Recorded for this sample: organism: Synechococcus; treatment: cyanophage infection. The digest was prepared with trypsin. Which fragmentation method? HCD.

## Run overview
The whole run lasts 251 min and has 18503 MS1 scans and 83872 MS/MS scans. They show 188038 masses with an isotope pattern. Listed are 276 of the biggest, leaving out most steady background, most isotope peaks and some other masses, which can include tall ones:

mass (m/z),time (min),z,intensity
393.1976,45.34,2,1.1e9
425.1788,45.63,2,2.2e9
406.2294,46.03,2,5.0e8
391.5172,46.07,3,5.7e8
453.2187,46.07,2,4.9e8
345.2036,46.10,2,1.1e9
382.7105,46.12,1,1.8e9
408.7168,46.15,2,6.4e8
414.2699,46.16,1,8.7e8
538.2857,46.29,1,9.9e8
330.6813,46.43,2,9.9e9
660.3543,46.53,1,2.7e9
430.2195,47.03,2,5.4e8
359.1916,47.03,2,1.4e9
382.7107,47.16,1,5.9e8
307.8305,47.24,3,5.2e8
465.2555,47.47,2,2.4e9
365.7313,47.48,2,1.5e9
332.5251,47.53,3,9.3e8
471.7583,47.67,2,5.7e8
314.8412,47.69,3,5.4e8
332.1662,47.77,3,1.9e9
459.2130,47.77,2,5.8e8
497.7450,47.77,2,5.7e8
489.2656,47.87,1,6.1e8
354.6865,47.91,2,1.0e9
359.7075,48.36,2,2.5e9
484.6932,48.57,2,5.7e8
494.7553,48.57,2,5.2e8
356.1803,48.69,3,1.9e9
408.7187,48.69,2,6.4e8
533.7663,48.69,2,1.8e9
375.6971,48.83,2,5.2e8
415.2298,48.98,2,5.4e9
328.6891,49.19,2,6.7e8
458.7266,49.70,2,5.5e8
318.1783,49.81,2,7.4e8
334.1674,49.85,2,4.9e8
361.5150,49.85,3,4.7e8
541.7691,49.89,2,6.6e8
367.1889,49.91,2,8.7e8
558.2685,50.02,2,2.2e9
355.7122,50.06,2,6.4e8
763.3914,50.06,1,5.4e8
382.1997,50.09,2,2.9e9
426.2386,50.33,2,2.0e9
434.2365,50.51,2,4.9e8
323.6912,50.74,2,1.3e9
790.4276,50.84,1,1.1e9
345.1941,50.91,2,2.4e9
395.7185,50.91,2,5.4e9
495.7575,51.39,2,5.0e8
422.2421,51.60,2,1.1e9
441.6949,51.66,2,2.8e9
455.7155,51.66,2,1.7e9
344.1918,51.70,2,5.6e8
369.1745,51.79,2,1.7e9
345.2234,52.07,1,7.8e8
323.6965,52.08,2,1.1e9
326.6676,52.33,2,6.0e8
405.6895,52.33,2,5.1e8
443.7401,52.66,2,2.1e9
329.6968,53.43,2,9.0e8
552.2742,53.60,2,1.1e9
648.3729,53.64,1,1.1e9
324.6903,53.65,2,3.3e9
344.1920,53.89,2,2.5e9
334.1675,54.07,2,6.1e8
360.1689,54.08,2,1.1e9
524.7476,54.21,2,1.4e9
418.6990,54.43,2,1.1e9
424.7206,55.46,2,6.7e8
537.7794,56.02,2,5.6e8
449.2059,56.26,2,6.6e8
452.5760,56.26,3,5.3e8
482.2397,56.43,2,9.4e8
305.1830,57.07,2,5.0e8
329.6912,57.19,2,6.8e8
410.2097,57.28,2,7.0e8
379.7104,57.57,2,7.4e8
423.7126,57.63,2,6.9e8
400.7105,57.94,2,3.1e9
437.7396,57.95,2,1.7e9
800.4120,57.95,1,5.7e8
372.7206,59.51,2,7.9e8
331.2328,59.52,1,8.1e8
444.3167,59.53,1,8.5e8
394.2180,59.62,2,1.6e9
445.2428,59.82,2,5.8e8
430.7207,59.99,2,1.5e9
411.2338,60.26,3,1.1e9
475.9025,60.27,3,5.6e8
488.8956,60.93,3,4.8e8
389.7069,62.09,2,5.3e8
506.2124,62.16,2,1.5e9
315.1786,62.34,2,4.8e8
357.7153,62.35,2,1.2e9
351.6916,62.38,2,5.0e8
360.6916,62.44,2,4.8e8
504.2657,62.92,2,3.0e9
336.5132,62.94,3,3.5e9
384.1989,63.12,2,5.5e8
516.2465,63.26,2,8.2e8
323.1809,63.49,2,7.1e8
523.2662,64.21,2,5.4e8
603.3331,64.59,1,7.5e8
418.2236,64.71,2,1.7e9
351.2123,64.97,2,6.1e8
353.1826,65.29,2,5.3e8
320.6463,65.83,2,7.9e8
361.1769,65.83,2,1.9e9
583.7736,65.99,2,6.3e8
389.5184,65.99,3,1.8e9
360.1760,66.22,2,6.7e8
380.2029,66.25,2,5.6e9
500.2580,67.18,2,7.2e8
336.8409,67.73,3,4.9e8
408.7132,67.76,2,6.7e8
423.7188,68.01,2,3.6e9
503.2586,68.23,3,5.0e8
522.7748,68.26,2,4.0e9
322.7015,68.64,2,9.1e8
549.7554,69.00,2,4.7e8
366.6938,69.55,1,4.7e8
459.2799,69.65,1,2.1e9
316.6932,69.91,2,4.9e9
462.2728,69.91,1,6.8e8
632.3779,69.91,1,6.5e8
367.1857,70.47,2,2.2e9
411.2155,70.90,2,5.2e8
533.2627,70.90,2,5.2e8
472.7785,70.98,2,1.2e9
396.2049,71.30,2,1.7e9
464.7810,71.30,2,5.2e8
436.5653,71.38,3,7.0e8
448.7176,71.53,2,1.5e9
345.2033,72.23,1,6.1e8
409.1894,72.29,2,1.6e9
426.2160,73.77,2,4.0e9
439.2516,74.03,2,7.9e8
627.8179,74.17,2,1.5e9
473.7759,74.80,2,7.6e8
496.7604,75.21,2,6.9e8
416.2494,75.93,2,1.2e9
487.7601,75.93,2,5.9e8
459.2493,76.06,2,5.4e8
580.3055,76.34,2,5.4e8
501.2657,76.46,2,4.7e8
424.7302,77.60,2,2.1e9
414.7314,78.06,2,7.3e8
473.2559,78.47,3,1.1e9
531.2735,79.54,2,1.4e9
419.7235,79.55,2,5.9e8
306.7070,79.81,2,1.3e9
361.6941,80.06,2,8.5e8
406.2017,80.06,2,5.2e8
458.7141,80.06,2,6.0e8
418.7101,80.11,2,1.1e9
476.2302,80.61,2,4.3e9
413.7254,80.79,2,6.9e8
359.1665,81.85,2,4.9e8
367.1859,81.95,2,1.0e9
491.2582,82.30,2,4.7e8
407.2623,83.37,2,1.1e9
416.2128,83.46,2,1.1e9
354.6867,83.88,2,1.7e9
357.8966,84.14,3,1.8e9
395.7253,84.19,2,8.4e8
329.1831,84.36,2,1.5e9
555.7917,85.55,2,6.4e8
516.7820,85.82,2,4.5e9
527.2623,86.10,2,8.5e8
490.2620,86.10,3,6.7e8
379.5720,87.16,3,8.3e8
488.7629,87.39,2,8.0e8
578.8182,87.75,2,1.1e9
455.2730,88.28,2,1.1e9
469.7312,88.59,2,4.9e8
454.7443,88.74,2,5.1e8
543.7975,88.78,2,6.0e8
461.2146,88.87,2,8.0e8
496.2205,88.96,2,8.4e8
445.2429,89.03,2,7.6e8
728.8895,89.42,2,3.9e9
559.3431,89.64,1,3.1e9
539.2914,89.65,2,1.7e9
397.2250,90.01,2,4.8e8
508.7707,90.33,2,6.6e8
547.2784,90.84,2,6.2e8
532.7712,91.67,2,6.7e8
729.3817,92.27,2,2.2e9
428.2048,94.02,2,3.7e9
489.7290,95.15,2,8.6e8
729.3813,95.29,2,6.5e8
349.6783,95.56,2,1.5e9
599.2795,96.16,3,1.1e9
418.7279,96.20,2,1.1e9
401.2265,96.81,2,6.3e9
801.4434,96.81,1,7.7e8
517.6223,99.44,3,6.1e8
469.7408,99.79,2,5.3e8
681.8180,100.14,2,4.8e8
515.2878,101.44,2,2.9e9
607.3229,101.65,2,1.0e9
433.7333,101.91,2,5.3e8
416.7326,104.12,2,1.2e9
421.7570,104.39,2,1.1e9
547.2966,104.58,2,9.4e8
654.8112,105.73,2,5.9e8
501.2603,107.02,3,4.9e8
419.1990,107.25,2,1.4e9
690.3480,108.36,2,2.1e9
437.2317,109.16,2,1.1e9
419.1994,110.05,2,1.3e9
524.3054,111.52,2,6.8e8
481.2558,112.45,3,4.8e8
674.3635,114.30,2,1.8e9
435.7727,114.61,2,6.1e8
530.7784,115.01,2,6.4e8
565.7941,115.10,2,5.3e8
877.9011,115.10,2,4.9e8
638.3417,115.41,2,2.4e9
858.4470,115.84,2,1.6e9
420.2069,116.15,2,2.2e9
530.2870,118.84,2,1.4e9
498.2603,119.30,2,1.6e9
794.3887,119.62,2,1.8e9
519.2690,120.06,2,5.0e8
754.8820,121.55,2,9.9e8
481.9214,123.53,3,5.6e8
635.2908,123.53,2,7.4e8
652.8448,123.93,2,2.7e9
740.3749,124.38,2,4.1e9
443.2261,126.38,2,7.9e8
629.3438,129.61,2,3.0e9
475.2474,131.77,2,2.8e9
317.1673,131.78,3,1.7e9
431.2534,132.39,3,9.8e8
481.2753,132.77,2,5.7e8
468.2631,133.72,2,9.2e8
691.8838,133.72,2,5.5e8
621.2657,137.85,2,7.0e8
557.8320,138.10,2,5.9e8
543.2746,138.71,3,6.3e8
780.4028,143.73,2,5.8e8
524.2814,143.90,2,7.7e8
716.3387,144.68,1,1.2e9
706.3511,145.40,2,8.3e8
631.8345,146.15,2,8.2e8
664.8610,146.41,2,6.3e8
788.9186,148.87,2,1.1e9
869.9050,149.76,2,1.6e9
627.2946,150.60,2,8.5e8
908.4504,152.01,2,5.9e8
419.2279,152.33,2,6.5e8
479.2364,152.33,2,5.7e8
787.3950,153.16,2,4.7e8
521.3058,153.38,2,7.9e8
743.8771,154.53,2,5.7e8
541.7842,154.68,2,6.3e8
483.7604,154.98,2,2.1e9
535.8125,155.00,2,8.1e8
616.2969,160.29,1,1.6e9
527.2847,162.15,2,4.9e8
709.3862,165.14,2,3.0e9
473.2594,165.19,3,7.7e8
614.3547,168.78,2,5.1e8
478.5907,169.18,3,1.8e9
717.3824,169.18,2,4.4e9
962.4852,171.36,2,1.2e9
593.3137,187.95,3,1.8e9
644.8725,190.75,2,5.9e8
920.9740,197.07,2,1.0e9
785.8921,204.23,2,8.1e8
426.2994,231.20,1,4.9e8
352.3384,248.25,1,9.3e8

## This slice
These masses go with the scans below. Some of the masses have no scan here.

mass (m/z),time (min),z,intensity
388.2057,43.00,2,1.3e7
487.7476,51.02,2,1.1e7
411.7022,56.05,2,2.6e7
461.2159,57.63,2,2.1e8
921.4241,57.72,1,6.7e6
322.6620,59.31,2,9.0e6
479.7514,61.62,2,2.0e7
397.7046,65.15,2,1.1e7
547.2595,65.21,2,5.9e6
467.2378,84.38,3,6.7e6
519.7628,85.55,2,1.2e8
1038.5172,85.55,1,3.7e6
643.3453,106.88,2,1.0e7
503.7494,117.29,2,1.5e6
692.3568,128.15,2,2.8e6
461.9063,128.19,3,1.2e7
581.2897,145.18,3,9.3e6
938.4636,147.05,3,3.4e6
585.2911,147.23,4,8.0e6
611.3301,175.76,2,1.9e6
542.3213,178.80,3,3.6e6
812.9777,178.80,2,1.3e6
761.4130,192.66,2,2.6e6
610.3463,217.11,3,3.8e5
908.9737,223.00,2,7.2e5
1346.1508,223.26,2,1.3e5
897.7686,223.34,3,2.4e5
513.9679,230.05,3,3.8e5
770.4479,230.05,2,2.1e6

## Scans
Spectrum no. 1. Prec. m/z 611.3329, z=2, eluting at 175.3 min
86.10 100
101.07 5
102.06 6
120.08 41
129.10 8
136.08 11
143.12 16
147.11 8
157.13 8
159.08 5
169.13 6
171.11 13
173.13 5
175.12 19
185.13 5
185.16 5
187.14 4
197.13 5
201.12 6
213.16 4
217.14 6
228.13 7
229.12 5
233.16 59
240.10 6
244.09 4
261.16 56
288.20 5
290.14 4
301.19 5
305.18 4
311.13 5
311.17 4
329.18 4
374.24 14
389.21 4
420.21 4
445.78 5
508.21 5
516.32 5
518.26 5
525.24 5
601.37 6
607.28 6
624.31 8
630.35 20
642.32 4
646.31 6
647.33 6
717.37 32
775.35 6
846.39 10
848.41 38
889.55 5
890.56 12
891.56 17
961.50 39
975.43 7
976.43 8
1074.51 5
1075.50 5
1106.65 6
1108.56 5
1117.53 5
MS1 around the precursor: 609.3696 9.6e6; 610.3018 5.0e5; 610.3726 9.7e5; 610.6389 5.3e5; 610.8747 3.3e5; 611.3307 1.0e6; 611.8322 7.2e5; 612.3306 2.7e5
Peptide matches:
1. LFLMSPIDSAK: very high, 99%
Identified fragments:
86.10,L/I immonium
233.16,a(2)
261.16,b(2)
120.08,F immonium
961.50,y(9)
848.41,y(8)
717.37,y(7)
630.35,y(6)
374.24,b(3)
147.11,y(1)
129.10,y(1)-H2O
201.12,y(2)-NH3
229.12,int(ID)
1108.56,y(10)
159.08,int(SA)
305.18,y(3)
420.21,y(4)

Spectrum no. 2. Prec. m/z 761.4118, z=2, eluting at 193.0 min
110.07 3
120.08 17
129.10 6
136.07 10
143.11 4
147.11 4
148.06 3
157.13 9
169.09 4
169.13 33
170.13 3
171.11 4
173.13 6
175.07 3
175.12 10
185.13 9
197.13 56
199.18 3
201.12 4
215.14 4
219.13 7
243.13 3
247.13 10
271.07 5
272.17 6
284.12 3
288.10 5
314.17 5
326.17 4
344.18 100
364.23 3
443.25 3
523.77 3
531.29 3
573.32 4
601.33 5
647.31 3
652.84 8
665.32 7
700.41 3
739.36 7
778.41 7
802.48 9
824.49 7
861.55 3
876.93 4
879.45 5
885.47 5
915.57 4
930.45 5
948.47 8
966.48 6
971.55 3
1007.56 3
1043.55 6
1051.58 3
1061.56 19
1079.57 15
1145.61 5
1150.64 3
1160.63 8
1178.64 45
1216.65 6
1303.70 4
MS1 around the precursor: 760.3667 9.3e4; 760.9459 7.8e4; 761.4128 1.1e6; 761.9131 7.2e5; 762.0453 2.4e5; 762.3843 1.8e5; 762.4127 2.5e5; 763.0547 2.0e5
Peptide matches:
1. LLHPELVIDDASSL: moderate, 75%
Identified fragments:
1061.56,y(10)
802.48,b(7)
219.13,y(2)
1216.65,b(11)
1145.61,b(10)
201.12,y(2)-H2O
1303.70,b(12)
915.57,b(8)
573.32,b(10)(2+)
110.07,H immonium
364.23,b(3)
199.18,a(2)

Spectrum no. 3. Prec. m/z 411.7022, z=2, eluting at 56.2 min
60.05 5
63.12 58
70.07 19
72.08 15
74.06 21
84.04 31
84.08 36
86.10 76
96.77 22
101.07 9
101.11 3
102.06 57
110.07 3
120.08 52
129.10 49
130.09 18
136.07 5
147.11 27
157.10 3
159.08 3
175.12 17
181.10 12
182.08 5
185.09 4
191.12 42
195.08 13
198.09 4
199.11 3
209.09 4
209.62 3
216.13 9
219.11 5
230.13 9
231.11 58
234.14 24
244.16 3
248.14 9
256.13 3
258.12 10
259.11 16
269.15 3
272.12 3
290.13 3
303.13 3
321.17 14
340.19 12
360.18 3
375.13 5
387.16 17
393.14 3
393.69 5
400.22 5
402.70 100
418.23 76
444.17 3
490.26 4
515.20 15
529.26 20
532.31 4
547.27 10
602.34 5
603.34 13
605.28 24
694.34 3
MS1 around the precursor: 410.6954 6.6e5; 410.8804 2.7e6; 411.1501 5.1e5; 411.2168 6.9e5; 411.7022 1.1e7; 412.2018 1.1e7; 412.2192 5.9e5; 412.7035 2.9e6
Peptide matches:
1. QFEPSSK: very high, 99%
Identified fragments:
402.70,parent-H2O(2+)
418.23,y(4)
102.06,E immonium
120.08,F immonium
129.10,y(1)-H2O
84.08,K-NH3 immonium
84.04,E-H2O immonium
147.11,y(1)
234.14,y(2)
529.26,y(5)-H2O
70.07,P immonium
130.09,y(1)-NH3
387.16,b(3)-H2O
259.11,b(2)-NH3
321.17,y(3)
547.27,y(5)
258.12,b(2)-H2O
216.13,y(2)-H2O
248.14,a(2)
101.07,a(1)
60.05,S immonium
400.22,y(4)-H2O
209.62,y(4)(2+)
272.12,int(PSS)
694.34,y(6)
101.11,K immonium

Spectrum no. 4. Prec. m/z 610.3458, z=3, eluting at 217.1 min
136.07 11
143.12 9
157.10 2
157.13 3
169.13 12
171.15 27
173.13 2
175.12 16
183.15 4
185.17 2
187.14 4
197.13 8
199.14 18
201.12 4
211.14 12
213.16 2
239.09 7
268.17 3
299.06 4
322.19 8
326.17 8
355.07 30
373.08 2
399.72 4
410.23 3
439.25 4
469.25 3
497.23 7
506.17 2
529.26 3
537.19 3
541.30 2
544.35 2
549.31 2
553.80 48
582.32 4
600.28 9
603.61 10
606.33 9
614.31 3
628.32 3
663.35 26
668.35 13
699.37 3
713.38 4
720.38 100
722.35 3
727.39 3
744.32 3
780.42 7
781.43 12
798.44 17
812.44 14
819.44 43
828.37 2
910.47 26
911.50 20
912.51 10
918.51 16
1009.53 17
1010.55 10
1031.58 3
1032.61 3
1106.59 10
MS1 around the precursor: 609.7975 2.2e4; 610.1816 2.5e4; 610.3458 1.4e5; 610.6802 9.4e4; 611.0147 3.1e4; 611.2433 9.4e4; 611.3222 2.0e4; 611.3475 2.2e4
Peptide matches:
1. VVAGGTELAIVVGGGNIFR: very high, 99%
Identified fragments:
720.38,y(7)
819.44,y(8)
171.15,a(2)
663.35,y(6)
199.14,b(2)
798.44,b(9)
918.51,y(9)
175.12,y(1)
606.33,y(5)
322.19,y(2)
614.31,b(7)
727.39,b(8)
410.23,y(8)(2+)
213.16,int(IV)
157.10,int(VG)
549.31,y(4)
185.17,int(IV-CO)

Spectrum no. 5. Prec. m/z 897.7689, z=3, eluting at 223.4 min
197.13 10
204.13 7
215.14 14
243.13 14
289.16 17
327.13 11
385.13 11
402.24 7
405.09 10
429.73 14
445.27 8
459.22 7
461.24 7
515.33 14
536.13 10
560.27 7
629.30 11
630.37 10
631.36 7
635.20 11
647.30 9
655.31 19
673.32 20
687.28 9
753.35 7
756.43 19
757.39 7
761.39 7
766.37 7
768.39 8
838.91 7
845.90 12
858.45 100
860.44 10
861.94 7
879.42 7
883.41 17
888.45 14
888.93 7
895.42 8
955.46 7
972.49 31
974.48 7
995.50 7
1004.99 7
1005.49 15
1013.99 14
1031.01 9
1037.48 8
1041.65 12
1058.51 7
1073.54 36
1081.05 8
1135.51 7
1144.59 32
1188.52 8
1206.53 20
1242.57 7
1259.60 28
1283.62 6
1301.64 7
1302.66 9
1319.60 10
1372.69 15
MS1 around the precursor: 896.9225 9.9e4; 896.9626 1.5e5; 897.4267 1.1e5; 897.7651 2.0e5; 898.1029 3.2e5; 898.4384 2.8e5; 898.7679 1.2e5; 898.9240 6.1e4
Peptide matches:
1. EIFSTSPGGDSGAILDATNPMDLINR: very high, 99%
Identified fragments:
858.45,y(7)
1073.54,y(9)
1144.59,y(10)
972.49,y(8)
1259.60,y(11)
1206.53,b(13)
289.16,y(2)
1372.69,y(12)
1005.49,y(20)-NH3(2+)
243.13,b(2)
515.33,y(4)
429.73,y(7)(2+)
215.14,a(2)
1013.99,y(20)(2+)
327.13,int(PGGD)
1319.60,b(14)
647.30,b(6)-H2O
1188.52,b(13)-H2O
1004.99,y(20)-H2O(2+)
402.24,y(3)
459.22,b(4)-H2O
560.27,b(5)-H2O
955.46,y(8)-NH3
1242.57,y(11)-NH3
761.39,y(6)

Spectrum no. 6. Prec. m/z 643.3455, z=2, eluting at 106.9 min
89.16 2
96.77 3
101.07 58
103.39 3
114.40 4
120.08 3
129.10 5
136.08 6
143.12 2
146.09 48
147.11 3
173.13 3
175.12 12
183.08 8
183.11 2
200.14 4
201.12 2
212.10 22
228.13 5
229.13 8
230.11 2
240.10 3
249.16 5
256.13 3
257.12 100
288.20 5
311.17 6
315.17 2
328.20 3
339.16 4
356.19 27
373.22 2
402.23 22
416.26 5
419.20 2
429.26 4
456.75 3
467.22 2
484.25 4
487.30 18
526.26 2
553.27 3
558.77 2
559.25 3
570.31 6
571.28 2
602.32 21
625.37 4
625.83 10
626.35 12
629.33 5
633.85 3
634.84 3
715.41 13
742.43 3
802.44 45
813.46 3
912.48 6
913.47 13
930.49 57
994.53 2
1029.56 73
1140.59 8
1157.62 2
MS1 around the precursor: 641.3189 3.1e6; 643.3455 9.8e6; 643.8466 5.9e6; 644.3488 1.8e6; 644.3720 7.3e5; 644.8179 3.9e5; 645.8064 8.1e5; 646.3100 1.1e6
Peptide matches: unidentified

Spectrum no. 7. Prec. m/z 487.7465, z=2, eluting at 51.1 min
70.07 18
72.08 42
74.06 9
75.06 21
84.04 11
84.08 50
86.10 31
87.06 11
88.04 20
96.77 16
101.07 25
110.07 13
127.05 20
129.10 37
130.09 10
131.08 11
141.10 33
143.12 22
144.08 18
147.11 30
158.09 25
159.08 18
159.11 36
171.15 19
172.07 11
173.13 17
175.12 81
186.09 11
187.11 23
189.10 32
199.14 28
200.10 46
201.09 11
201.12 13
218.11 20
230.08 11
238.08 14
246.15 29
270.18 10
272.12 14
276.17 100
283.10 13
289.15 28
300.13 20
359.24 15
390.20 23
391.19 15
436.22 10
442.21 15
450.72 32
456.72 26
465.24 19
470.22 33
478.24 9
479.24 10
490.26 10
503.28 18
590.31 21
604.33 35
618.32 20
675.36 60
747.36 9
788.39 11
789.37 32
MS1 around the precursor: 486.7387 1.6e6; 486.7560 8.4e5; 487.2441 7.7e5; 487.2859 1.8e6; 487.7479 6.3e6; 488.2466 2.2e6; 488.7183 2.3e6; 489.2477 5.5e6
Peptide matches:
1. KGE(+57.02)EDLAR: very low, 15%
2. KGEE(+57.02)DLAR: very low, 10%
3. KGEED(+57.02)LAR: very low, 10%
The doubt is over which residue is modified.
Identified fragments (top candidate):
175.12,y(1)
84.08,K-NH3 immonium
789.37,y(6)
86.10,L/I immonium
246.15,y(2)
158.09,y(1)-NH3
88.04,D immonium
359.24,y(3)
84.04,E-H2O immonium
479.24,parent-NH3(2+)

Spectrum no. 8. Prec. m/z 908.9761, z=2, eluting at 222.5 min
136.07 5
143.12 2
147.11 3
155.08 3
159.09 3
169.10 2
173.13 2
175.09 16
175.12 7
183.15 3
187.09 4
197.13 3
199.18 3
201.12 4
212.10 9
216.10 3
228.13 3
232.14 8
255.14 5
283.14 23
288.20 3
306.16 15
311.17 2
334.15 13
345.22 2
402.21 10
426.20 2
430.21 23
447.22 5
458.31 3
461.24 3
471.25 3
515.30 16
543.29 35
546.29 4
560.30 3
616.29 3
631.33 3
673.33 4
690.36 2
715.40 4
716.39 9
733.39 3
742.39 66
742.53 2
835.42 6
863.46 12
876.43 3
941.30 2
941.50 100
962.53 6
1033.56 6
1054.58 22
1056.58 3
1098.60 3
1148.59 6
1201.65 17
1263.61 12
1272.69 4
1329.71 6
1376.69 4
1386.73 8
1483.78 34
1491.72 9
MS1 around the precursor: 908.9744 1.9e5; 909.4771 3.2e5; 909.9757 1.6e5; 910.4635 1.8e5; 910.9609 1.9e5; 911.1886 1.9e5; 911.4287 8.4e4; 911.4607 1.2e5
Peptide matches:
1. FWPGGAFLPEQEIIGR: high, 90%
Identified fragments:
941.50,y(8)
742.39,y(14)(2+)
543.29,int(PGGAFL)
1483.78,y(14)
430.21,int(PGGAF)
283.14,int(PGGA)
1054.58,y(9)
1201.65,y(10)
306.16,a(2)
334.15,b(2)
212.10,int(PGG)
1386.73,y(13)
232.14,y(2)
175.12,y(1)
1329.71,y(12)
1272.69,y(11)
715.40,y(6)
155.08,int(PG)
616.29,b(6)
159.09,W immonium
876.43,b(8)
471.25,y(8)(2+)
733.39,y(14)-H2O(2+)
458.31,y(4)
345.22,y(3)

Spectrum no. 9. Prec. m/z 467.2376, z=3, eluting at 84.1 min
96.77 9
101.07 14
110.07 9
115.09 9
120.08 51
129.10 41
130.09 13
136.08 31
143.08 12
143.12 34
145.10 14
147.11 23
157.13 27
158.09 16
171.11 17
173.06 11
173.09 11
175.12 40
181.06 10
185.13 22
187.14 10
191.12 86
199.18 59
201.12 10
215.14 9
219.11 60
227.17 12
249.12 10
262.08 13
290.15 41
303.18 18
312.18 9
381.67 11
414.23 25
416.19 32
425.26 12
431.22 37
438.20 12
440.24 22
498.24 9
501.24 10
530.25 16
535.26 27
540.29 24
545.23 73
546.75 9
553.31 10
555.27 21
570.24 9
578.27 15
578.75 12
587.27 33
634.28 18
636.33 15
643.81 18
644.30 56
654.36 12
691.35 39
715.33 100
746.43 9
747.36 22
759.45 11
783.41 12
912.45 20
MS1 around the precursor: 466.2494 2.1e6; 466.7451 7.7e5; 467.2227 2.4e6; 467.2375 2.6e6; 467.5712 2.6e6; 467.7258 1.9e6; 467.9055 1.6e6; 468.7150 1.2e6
Peptide matches:
1. LLNM(+15.99)EETLHQR: very high, 99%
Identified fragments:
199.18,a(2)
175.12,y(1)
587.27,y(9)(2+)
440.24,y(3)
555.27,y(9)-CH4SO(2+)
912.45,y(7)
643.81,y(10)(2+)
303.18,y(2)
158.09,y(1)-NH3
530.25,y(8)(2+)
578.27,y(9)-H2O(2+)
101.07,Q immonium
654.36,y(5)
227.17,b(2)
578.75,y(9)-NH3(2+)
783.41,y(6)
553.31,y(4)
498.24,y(8)-CH4SO(2+)
110.07,H immonium

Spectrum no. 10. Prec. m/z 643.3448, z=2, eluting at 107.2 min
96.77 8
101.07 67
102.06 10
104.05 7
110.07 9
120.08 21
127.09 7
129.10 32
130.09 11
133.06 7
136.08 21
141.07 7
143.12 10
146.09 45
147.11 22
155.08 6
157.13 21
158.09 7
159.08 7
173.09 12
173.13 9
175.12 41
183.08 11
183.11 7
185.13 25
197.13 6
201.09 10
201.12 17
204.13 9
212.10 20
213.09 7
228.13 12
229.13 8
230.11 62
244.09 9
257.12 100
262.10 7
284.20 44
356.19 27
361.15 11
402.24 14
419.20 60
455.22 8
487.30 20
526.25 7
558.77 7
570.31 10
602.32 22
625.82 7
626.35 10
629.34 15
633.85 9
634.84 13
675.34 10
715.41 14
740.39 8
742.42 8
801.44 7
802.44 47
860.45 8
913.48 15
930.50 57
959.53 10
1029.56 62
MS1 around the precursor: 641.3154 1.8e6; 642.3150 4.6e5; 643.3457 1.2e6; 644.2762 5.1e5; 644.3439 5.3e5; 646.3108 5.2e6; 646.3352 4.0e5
Peptide matches: not identified

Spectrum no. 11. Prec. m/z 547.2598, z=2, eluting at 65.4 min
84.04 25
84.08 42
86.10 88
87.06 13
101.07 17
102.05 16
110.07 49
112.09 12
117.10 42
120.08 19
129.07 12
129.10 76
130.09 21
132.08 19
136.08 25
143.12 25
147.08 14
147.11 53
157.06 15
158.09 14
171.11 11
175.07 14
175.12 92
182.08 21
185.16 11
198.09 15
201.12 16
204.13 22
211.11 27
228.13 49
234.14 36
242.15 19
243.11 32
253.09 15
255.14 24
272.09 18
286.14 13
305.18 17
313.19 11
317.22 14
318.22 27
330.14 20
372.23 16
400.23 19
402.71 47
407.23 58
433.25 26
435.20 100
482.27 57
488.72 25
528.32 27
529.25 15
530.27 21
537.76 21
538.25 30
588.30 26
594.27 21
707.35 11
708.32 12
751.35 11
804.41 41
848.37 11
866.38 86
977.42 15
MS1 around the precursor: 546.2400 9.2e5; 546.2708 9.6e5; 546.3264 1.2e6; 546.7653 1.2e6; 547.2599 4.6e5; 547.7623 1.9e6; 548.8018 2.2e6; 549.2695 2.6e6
Peptide matches:
1. VQGTGEDPYK: high, 90%
Identified fragments:
866.38,y(8)
129.10,y(1)-H2O
407.23,y(3)
147.11,y(1)
228.13,b(2)
84.08,K-NH3 immonium
211.11,b(2)-NH3
136.08,Y immonium
488.72,y(9)-H2O(2+)
84.04,E-H2O immonium
130.09,y(1)-NH3
101.07,Q immonium
102.05,E immonium
977.42,y(9)-NH3
708.32,y(6)

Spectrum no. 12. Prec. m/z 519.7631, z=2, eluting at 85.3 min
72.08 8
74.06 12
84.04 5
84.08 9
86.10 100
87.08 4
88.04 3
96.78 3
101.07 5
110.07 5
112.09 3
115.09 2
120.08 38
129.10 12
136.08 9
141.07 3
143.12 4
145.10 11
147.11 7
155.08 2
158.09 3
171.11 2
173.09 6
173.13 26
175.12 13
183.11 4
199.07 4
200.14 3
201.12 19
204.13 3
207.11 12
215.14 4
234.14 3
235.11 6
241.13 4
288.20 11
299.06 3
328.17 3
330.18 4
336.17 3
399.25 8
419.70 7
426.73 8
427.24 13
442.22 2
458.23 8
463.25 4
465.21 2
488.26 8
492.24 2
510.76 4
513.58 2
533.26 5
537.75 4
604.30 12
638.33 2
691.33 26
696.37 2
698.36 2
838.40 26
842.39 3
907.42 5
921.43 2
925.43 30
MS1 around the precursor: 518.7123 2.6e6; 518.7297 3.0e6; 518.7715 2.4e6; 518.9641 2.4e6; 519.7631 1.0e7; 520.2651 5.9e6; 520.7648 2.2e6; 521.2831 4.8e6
Peptide matches:
1. ISFSANNASK: very high, 99%
Identified fragments:
86.10,L/I immonium
120.08,F immonium
925.43,y(9)
173.13,a(2)
838.40,y(8)
691.33,y(7)
201.12,b(2)
604.30,y(6)
207.11,int(SF-CO)
129.10,y(1)-H2O
84.08,K-NH3 immonium
419.70,y(8)(2+)
147.11,y(1)
235.11,int(SF)
533.26,y(5)
907.42,y(9)-H2O
183.11,b(2)-H2O
510.76,parent-H2O(2+)
330.18,b(3)-H2O
234.14,y(2)

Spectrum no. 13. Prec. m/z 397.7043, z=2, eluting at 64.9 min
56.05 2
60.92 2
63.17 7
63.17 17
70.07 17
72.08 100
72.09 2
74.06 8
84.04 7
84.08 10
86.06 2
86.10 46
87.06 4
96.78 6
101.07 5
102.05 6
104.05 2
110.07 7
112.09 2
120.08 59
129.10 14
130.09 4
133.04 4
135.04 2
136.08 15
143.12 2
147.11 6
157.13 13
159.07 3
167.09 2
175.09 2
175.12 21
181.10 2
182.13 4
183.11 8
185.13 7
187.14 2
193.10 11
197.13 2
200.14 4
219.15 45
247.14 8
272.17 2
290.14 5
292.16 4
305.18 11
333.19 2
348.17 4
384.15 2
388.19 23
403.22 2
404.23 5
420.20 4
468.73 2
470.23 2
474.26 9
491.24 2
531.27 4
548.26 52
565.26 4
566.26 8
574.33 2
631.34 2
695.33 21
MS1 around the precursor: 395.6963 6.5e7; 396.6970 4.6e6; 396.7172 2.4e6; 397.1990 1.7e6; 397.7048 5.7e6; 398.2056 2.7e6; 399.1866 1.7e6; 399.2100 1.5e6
Peptide matches:
1. VFGADGTK: very high, 99%
Identified fragments:
72.08,V immonium
120.08,F immonium
548.26,y(6)
219.15,a(2)
695.33,y(7)
129.10,y(1)-H2O
305.18,y(3)
84.08,K-NH3 immonium
74.06,T immonium
247.14,b(2)
147.11,y(1)
348.17,y(7)(2+)
420.20,y(4)
130.09,y(1)-NH3
159.07,int(GT)
491.24,y(5)

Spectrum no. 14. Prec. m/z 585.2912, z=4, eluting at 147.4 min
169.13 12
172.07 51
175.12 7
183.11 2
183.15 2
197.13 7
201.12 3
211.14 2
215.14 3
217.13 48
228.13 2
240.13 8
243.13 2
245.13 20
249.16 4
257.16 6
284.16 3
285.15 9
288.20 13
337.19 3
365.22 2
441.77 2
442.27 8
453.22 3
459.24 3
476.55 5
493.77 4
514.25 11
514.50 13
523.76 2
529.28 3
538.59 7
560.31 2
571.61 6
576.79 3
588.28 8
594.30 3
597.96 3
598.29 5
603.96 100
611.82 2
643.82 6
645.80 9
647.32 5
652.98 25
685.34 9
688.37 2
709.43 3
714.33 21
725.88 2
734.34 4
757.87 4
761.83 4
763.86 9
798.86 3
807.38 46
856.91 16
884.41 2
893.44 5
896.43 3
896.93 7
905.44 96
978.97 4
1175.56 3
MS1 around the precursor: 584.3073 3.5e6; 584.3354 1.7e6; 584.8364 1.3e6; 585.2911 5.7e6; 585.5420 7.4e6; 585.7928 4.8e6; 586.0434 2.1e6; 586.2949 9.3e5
Peptide matches:
1. GNLPFPVSVHDEENTREELR: very high, 99%
Identified fragments:
603.96,y(15)(3+)
905.44,y(15)(2+)
172.07,b(2)
217.13,int(PF-CO)
807.38,y(13)(2+)
652.98,y(16)(3+)
714.33,y(11)(2+)
245.13,int(PF)
856.91,y(14)(2+)
514.50,y(17)(4+)+i
288.20,y(2)
169.13,int(PV-CO)
514.25,y(17)(4+)
645.80,y(10)(2+)
285.15,b(3)
685.34,y(17)(3+)
763.86,y(12)(2+)
588.28,y(9)(2+)
175.12,y(1)
197.13,int(PV)
538.59,y(13)(3+)
896.93,b(16)(2+)
571.61,y(14)(3+)
257.16,a(3)
598.29,b(16)(3+)
476.55,y(11)(3+)
978.97,y(16)(2+)
284.16,int(PVS)
215.14,int(EL-CO)
798.86,y(13)-NH3(2+)
896.43,y(15)-H2O(2+)
459.24,y(7)(2+)
529.28,b(5)
1175.56,y(9)
523.76,y(8)(2+)
228.13,int(NL)
211.14,int(LP)
183.15,int(LP-CO)
243.13,int(EL)

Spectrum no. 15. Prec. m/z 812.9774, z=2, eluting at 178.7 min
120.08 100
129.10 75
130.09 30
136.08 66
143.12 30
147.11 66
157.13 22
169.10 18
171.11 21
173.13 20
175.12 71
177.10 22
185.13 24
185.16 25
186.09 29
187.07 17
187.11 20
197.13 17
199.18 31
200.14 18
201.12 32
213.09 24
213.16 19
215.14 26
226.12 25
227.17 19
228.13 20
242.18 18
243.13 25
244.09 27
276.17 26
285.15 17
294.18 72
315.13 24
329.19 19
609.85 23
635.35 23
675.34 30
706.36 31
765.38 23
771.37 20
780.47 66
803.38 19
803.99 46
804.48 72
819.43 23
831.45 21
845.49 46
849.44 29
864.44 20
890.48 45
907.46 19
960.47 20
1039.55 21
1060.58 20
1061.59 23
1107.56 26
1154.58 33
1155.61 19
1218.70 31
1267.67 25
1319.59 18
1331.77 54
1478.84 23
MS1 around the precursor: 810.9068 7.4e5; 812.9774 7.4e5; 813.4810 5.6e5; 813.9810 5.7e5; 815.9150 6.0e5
Peptide matches:
1. RPTIQLAPLGGGGLFK: high, 90%
Identified fragments:
120.08,F immonium
129.10,y(1)-H2O
294.18,y(2)
780.47,b(7)
147.11,y(1)
1331.77,b(14)
845.49,y(9)
1218.70,b(13)
130.09,y(1)-NH3
276.17,y(2)-H2O
635.35,y(7)
609.85,b(13)(2+)
1478.84,b(15)
228.13,int(LGG)
285.15,int(LGGG)

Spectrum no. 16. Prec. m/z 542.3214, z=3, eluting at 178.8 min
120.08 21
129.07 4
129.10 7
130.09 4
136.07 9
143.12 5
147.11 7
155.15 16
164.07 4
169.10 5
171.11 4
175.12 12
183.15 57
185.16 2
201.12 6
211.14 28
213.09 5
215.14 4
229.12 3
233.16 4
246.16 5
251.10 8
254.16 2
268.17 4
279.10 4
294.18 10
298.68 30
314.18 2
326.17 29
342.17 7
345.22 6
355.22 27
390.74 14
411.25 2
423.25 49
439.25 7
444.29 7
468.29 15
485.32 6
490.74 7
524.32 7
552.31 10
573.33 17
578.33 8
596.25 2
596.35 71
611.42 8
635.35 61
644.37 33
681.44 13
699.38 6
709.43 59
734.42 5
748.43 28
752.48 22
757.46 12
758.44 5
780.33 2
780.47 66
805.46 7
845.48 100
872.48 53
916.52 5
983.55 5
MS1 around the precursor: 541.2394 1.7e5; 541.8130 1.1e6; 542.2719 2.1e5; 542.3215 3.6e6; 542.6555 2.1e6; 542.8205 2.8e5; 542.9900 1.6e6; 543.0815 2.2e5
Same neutral mass as scan 15, in a different charge state and at about the same time. Recurring here: scan 15's b(7), y(1), y(2), y(7) and y(9).
Peptide matches:
1. RPTIQLAPLGGGGLFK: very high, 99%
Identified fragments:
845.48,y(9)
596.35,b(5)
780.47,b(7)
635.35,y(7)
709.43,b(6)
183.15,int(PL-CO)
423.25,y(9)(2+)
298.68,b(5)(2+)
211.14,int(PL)
748.43,y(8)
355.22,b(6)(2+)
752.48,a(7)
120.08,F immonium
468.29,b(4)
390.74,b(7)(2+)
294.18,y(2)
578.33,y(6)
129.10,y(1)-H2O
147.11,y(1)
524.32,b(10)(2+)
143.12,int(LG-CO)
916.52,y(10)
169.10,int(AP)
215.14,int(TI)
130.09,y(1)-NH3
171.11,int(LG)
268.17,int(PLG)
254.16,b(2)

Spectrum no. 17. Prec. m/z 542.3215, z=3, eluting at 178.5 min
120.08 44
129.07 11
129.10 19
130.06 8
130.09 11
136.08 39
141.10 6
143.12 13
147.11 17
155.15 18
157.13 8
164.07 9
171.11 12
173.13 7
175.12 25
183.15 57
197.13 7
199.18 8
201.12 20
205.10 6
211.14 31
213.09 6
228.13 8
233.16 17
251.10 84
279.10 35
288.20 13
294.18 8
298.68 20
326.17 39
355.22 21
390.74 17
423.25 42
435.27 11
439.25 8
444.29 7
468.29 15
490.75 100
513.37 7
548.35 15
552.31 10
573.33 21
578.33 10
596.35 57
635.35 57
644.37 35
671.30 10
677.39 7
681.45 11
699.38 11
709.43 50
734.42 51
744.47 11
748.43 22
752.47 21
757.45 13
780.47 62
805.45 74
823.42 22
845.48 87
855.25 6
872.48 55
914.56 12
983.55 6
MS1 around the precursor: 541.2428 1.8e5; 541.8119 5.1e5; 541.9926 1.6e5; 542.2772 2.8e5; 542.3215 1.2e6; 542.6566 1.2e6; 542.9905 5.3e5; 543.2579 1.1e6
The same precursor as scan 16 and at about the same time. Recurring here: that scan's b(7)(2+), y(1), y(2), y(6), y(7), y(8), y(9) and y(9)(2+).
Peptide matches:
1. RPTIQLAPLGGGGLFK: very high, 99%
Identified fragments:
845.48,y(9)
780.47,b(7)
635.35,y(7)
596.35,b(5)
709.43,b(6)
120.08,F immonium
423.25,y(9)(2+)
748.43,y(8)
752.47,a(7)
355.22,b(6)(2+)
298.68,b(5)(2+)
129.10,y(1)-H2O
147.11,y(1)
390.74,b(7)(2+)
468.29,b(4)
130.09,y(1)-NH3
578.33,y(6)
294.18,y(2)
228.13,int(LGG)
677.39,y(14)-H2O(2+)

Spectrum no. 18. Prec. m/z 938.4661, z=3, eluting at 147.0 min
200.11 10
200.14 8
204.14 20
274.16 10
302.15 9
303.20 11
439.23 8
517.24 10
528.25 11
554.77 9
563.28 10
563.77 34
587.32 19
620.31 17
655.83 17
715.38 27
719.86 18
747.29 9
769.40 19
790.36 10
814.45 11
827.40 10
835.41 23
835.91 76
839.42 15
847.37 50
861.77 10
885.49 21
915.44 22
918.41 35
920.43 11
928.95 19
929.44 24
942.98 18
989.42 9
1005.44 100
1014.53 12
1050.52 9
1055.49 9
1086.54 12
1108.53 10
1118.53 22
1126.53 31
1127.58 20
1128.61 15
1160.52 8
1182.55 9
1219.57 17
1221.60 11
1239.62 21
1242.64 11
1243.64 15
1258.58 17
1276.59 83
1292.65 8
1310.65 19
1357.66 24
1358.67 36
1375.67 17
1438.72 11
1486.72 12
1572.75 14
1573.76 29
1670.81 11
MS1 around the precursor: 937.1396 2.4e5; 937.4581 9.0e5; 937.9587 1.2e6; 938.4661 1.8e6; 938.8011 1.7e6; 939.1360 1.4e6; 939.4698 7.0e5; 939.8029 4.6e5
Peptide matches:
1. EQAKPIADSN(+0.98)AIAQVGTISAGNDEEVGK: moderate, 80%
Identified fragments:
1005.44,y(10)
1276.59,y(13)
835.91,y(17)-NH3(2+)
847.37,y(8)
1358.67,y(14)-H2O+i
918.41,y(9)
563.77,b(11)(2+)
1126.53,b(11)
929.44,y(19)-NH3(2+)+i
1357.66,y(14)-H2O
1118.53,y(11)
1239.62,b(12)
928.95,y(19)-NH3(2+)
1310.65,b(13)
769.40,b(15)(2+)
719.86,b(14)(2+)
1219.57,y(12)
1375.67,y(14)
620.31,b(12)(2+)
655.83,b(13)(2+)
1258.58,y(13)-H2O
839.42,b(17)-H2O(2+)
528.25,b(10)(2+)
1670.81,y(17)-NH3
1438.72,b(14)
1221.60,b(12)-H2O
303.20,y(3)
790.36,y(7)
1108.53,b(11)-H2O
554.77,b(11)-H2O(2+)
1292.65,b(13)-H2O
439.23,b(4)-H2O

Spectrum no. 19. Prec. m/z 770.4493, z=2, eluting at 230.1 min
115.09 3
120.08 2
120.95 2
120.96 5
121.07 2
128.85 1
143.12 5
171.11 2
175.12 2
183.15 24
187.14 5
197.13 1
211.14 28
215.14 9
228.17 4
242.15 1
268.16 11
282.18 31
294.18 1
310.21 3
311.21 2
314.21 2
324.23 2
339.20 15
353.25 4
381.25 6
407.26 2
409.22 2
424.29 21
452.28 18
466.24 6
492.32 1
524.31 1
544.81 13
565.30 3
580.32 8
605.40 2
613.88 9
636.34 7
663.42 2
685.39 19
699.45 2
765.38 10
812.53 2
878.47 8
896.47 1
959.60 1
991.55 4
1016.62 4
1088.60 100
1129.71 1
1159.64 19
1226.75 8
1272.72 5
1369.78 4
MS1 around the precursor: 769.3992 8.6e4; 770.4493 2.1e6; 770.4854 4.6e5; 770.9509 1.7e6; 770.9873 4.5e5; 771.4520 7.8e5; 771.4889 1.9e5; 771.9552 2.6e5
Peptide matches:
1. GLPLAPLLEAVGSFR: very high, 99%
Identified fragments:
1088.60,y(10)
282.18,int(PLA)
211.14,int(LP)
183.15,int(LP-CO)
424.29,a(5)
1159.64,y(11)
685.39,y(13)(2+)
452.28,b(5)
544.81,y(10)(2+)
268.16,b(3)
765.38,y(7)
580.32,y(11)(2+)
878.47,y(8)
636.34,y(6)
466.24,y(4)
381.25,b(4)
1272.72,y(12)
143.12,a(2)
991.55,y(9)
353.25,a(4)
1369.78,y(13)
565.30,y(5)
175.12,y(1)
324.23,int(LPL)
171.11,b(2)
120.08,F immonium
409.22,y(3)
605.40,int(PLAPLL)
524.31,int(PLLEA)
492.32,int(PLAPL)
Likely also present: TIVPLGFLQVALLR, charge 2, m/z 770.48; its peaks: b(2) 215.14, b(3) 314.21, y(6) 699.45, y(7) 812.53, y(8) 959.60, y(9) 1016.62, y(10) 1129.71, y(11) 1226.75

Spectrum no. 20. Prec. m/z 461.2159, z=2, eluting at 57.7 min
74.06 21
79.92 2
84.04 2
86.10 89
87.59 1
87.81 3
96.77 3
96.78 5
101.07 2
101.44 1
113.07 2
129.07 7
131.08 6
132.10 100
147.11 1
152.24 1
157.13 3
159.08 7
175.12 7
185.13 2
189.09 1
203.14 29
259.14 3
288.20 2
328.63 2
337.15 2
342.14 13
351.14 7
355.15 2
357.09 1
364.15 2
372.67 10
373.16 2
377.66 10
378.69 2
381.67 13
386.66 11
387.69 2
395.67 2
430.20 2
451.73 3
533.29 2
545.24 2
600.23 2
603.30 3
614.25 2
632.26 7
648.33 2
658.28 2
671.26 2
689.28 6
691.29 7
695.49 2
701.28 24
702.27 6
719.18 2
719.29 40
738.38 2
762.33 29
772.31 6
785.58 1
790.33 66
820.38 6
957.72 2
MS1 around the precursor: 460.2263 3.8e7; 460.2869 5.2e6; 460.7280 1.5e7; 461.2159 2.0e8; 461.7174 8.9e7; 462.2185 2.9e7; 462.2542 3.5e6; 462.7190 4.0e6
Peptide matches:
1. TGDRDSSAL: very high, 99%
Identified fragments:
132.10,y(1)
86.10,L/I immonium
790.33,b(8)
719.29,b(7)
203.14,y(2)
762.33,a(8)
701.28,b(7)-H2O
74.06,a(1)
386.66,b(8)-H2O(2+)
159.08,b(2)
351.14,b(7)-H2O(2+)
632.26,b(6)
131.08,a(2)
772.31,b(8)-H2O
702.27,b(7)-NH3
820.38,y(8)
430.20,b(4)
648.33,y(6)
545.24,b(5)
395.67,b(8)(2+)
185.13,y(2)-H2O
614.25,b(6)-H2O

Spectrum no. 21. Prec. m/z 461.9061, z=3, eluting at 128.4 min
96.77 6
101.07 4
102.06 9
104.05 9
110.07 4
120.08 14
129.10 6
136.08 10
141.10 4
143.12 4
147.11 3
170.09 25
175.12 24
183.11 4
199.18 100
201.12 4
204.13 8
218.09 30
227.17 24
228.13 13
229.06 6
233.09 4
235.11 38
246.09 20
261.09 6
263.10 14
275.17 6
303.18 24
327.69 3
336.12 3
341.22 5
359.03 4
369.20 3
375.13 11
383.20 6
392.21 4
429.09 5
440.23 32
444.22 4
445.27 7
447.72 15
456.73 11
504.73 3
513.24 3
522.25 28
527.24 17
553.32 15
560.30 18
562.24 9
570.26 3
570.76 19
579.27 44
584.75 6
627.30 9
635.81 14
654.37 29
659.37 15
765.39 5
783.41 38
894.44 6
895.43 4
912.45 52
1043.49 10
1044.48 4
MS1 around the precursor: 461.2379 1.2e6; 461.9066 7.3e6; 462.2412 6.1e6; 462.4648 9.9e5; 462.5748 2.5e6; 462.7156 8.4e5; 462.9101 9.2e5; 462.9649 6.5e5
Against scan 9, this peptide measures about 15.99 Da lighter. Shared peaks include that scan's b(2), y(1), y(2), y(3), y(4), y(5), y(6) and y(7). Shifted by that mass, divided by the ion's charge: that scan's y(8)(2+) to 522.25, y(9)(2+) to 579.27, y(10)(2+) to 635.81.
Peptide matches:
1. LLNMEETLHQR: very high, 99%
Identified fragments:
199.18,a(2)
912.45,y(7)
579.27,y(9)(2+)
783.41,y(6)
440.23,y(3)
218.09,int(NM-CO)
654.37,y(5)
522.25,y(8)(2+)
175.12,y(1)
227.17,b(2)
303.18,y(2)
246.09,int(NM)
570.76,y(9)-NH3(2+)
553.32,y(4)
447.72,y(7)-H2O(2+)
635.81,y(10)(2+)
228.13,int(LN)
456.73,y(7)(2+)
375.13,int(NME)
1043.49,y(8)
104.05,M immonium
627.30,y(10)-NH3(2+)
102.06,E immonium
383.20,y(6)-H2O(2+)
894.44,y(7)-H2O
261.09,int(ME)
765.39,y(6)-H2O
341.22,b(3)
895.43,y(7)-NH3
110.07,H immonium
392.21,y(6)(2+)
101.07,Q immonium
233.09,int(ME-CO)
513.24,y(8)-H2O(2+)
327.69,y(5)(2+)
570.26,y(9)-H2O(2+)

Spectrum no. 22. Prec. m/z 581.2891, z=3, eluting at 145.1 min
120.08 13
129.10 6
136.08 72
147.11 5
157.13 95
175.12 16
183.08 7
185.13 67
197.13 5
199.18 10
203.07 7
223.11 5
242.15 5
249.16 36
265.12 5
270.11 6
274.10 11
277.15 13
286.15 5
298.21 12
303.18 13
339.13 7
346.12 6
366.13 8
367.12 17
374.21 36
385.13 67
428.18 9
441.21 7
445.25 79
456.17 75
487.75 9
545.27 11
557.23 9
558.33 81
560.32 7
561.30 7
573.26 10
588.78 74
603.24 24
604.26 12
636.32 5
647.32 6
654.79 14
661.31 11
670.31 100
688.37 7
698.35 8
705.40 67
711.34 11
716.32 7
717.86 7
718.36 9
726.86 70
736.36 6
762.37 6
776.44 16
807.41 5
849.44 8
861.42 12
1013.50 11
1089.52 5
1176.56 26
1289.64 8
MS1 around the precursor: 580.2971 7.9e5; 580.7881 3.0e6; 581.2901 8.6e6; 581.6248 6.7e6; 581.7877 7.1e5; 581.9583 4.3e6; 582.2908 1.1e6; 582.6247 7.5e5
Peptide matches: not identified

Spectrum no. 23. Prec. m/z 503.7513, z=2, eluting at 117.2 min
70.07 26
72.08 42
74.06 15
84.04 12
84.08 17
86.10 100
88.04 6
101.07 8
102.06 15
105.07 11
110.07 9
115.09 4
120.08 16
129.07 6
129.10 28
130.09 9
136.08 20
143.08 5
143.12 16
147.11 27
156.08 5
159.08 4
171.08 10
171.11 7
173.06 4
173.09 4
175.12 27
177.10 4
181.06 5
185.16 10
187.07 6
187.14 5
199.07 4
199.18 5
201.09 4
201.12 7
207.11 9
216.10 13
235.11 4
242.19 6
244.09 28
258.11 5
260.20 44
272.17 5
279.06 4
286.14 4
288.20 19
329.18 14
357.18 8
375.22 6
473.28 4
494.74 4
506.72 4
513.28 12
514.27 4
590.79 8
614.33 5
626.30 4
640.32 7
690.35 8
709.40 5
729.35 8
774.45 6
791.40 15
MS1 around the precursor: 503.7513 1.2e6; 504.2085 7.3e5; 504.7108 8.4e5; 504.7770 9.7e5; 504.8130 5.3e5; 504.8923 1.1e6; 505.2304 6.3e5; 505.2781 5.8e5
Peptide matches:
1. SQTWTDLR: high, 95%
Identified fragments:
86.10,L/I immonium
175.12,y(1)
288.20,y(2)
791.40,y(6)
74.06,T immonium
216.10,b(2)
84.04,Q-NH3 immonium
101.07,Q immonium
690.35,y(5)
88.04,D immonium
494.74,parent-H2O(2+)
199.07,b(2)-NH3

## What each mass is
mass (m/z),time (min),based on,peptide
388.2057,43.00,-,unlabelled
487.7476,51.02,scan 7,KGE(+57.02)EDLAR (only a guess)
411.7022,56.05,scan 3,QFEPSSK
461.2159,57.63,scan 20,TGDRDSSAL
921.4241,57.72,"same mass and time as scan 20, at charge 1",TGDRDSSAL
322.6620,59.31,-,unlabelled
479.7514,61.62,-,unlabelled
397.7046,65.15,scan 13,VFGADGTK
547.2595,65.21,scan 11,VQGTGEDPYK
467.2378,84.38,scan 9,LLNM(+15.99)EETLHQR
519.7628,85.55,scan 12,ISFSANNASK
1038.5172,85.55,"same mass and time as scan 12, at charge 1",ISFSANNASK
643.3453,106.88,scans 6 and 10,unlabelled
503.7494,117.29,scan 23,SQTWTDLR
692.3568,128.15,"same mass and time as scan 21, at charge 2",LLNMEETLHQR
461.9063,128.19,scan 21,LLNMEETLHQR
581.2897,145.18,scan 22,unlabelled
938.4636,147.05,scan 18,EQAKPIADSN(+0.98)AIAQVGTISAGNDEEVGK (uncertain)
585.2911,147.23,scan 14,GNLPFPVSVHDEENTREELR
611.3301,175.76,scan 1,LFLMSPIDSAK
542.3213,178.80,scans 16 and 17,RPTIQLAPLGGGGLFK
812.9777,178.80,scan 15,RPTIQLAPLGGGGLFK
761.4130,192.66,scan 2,LLHPELVIDDASSL (uncertain)
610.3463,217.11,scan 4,VVAGGTELAIVVGGGNIFR
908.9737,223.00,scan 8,FWPGGAFLPEQEIIGR
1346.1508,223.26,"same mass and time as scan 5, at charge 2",EIFSTSPGGDSGAILDATNPMDLINR
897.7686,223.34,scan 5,EIFSTSPGGDSGAILDATNPMDLINR
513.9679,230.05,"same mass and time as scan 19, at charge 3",GLPLAPLLEAVGSFR
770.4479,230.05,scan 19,GLPLAPLLEAVGSFR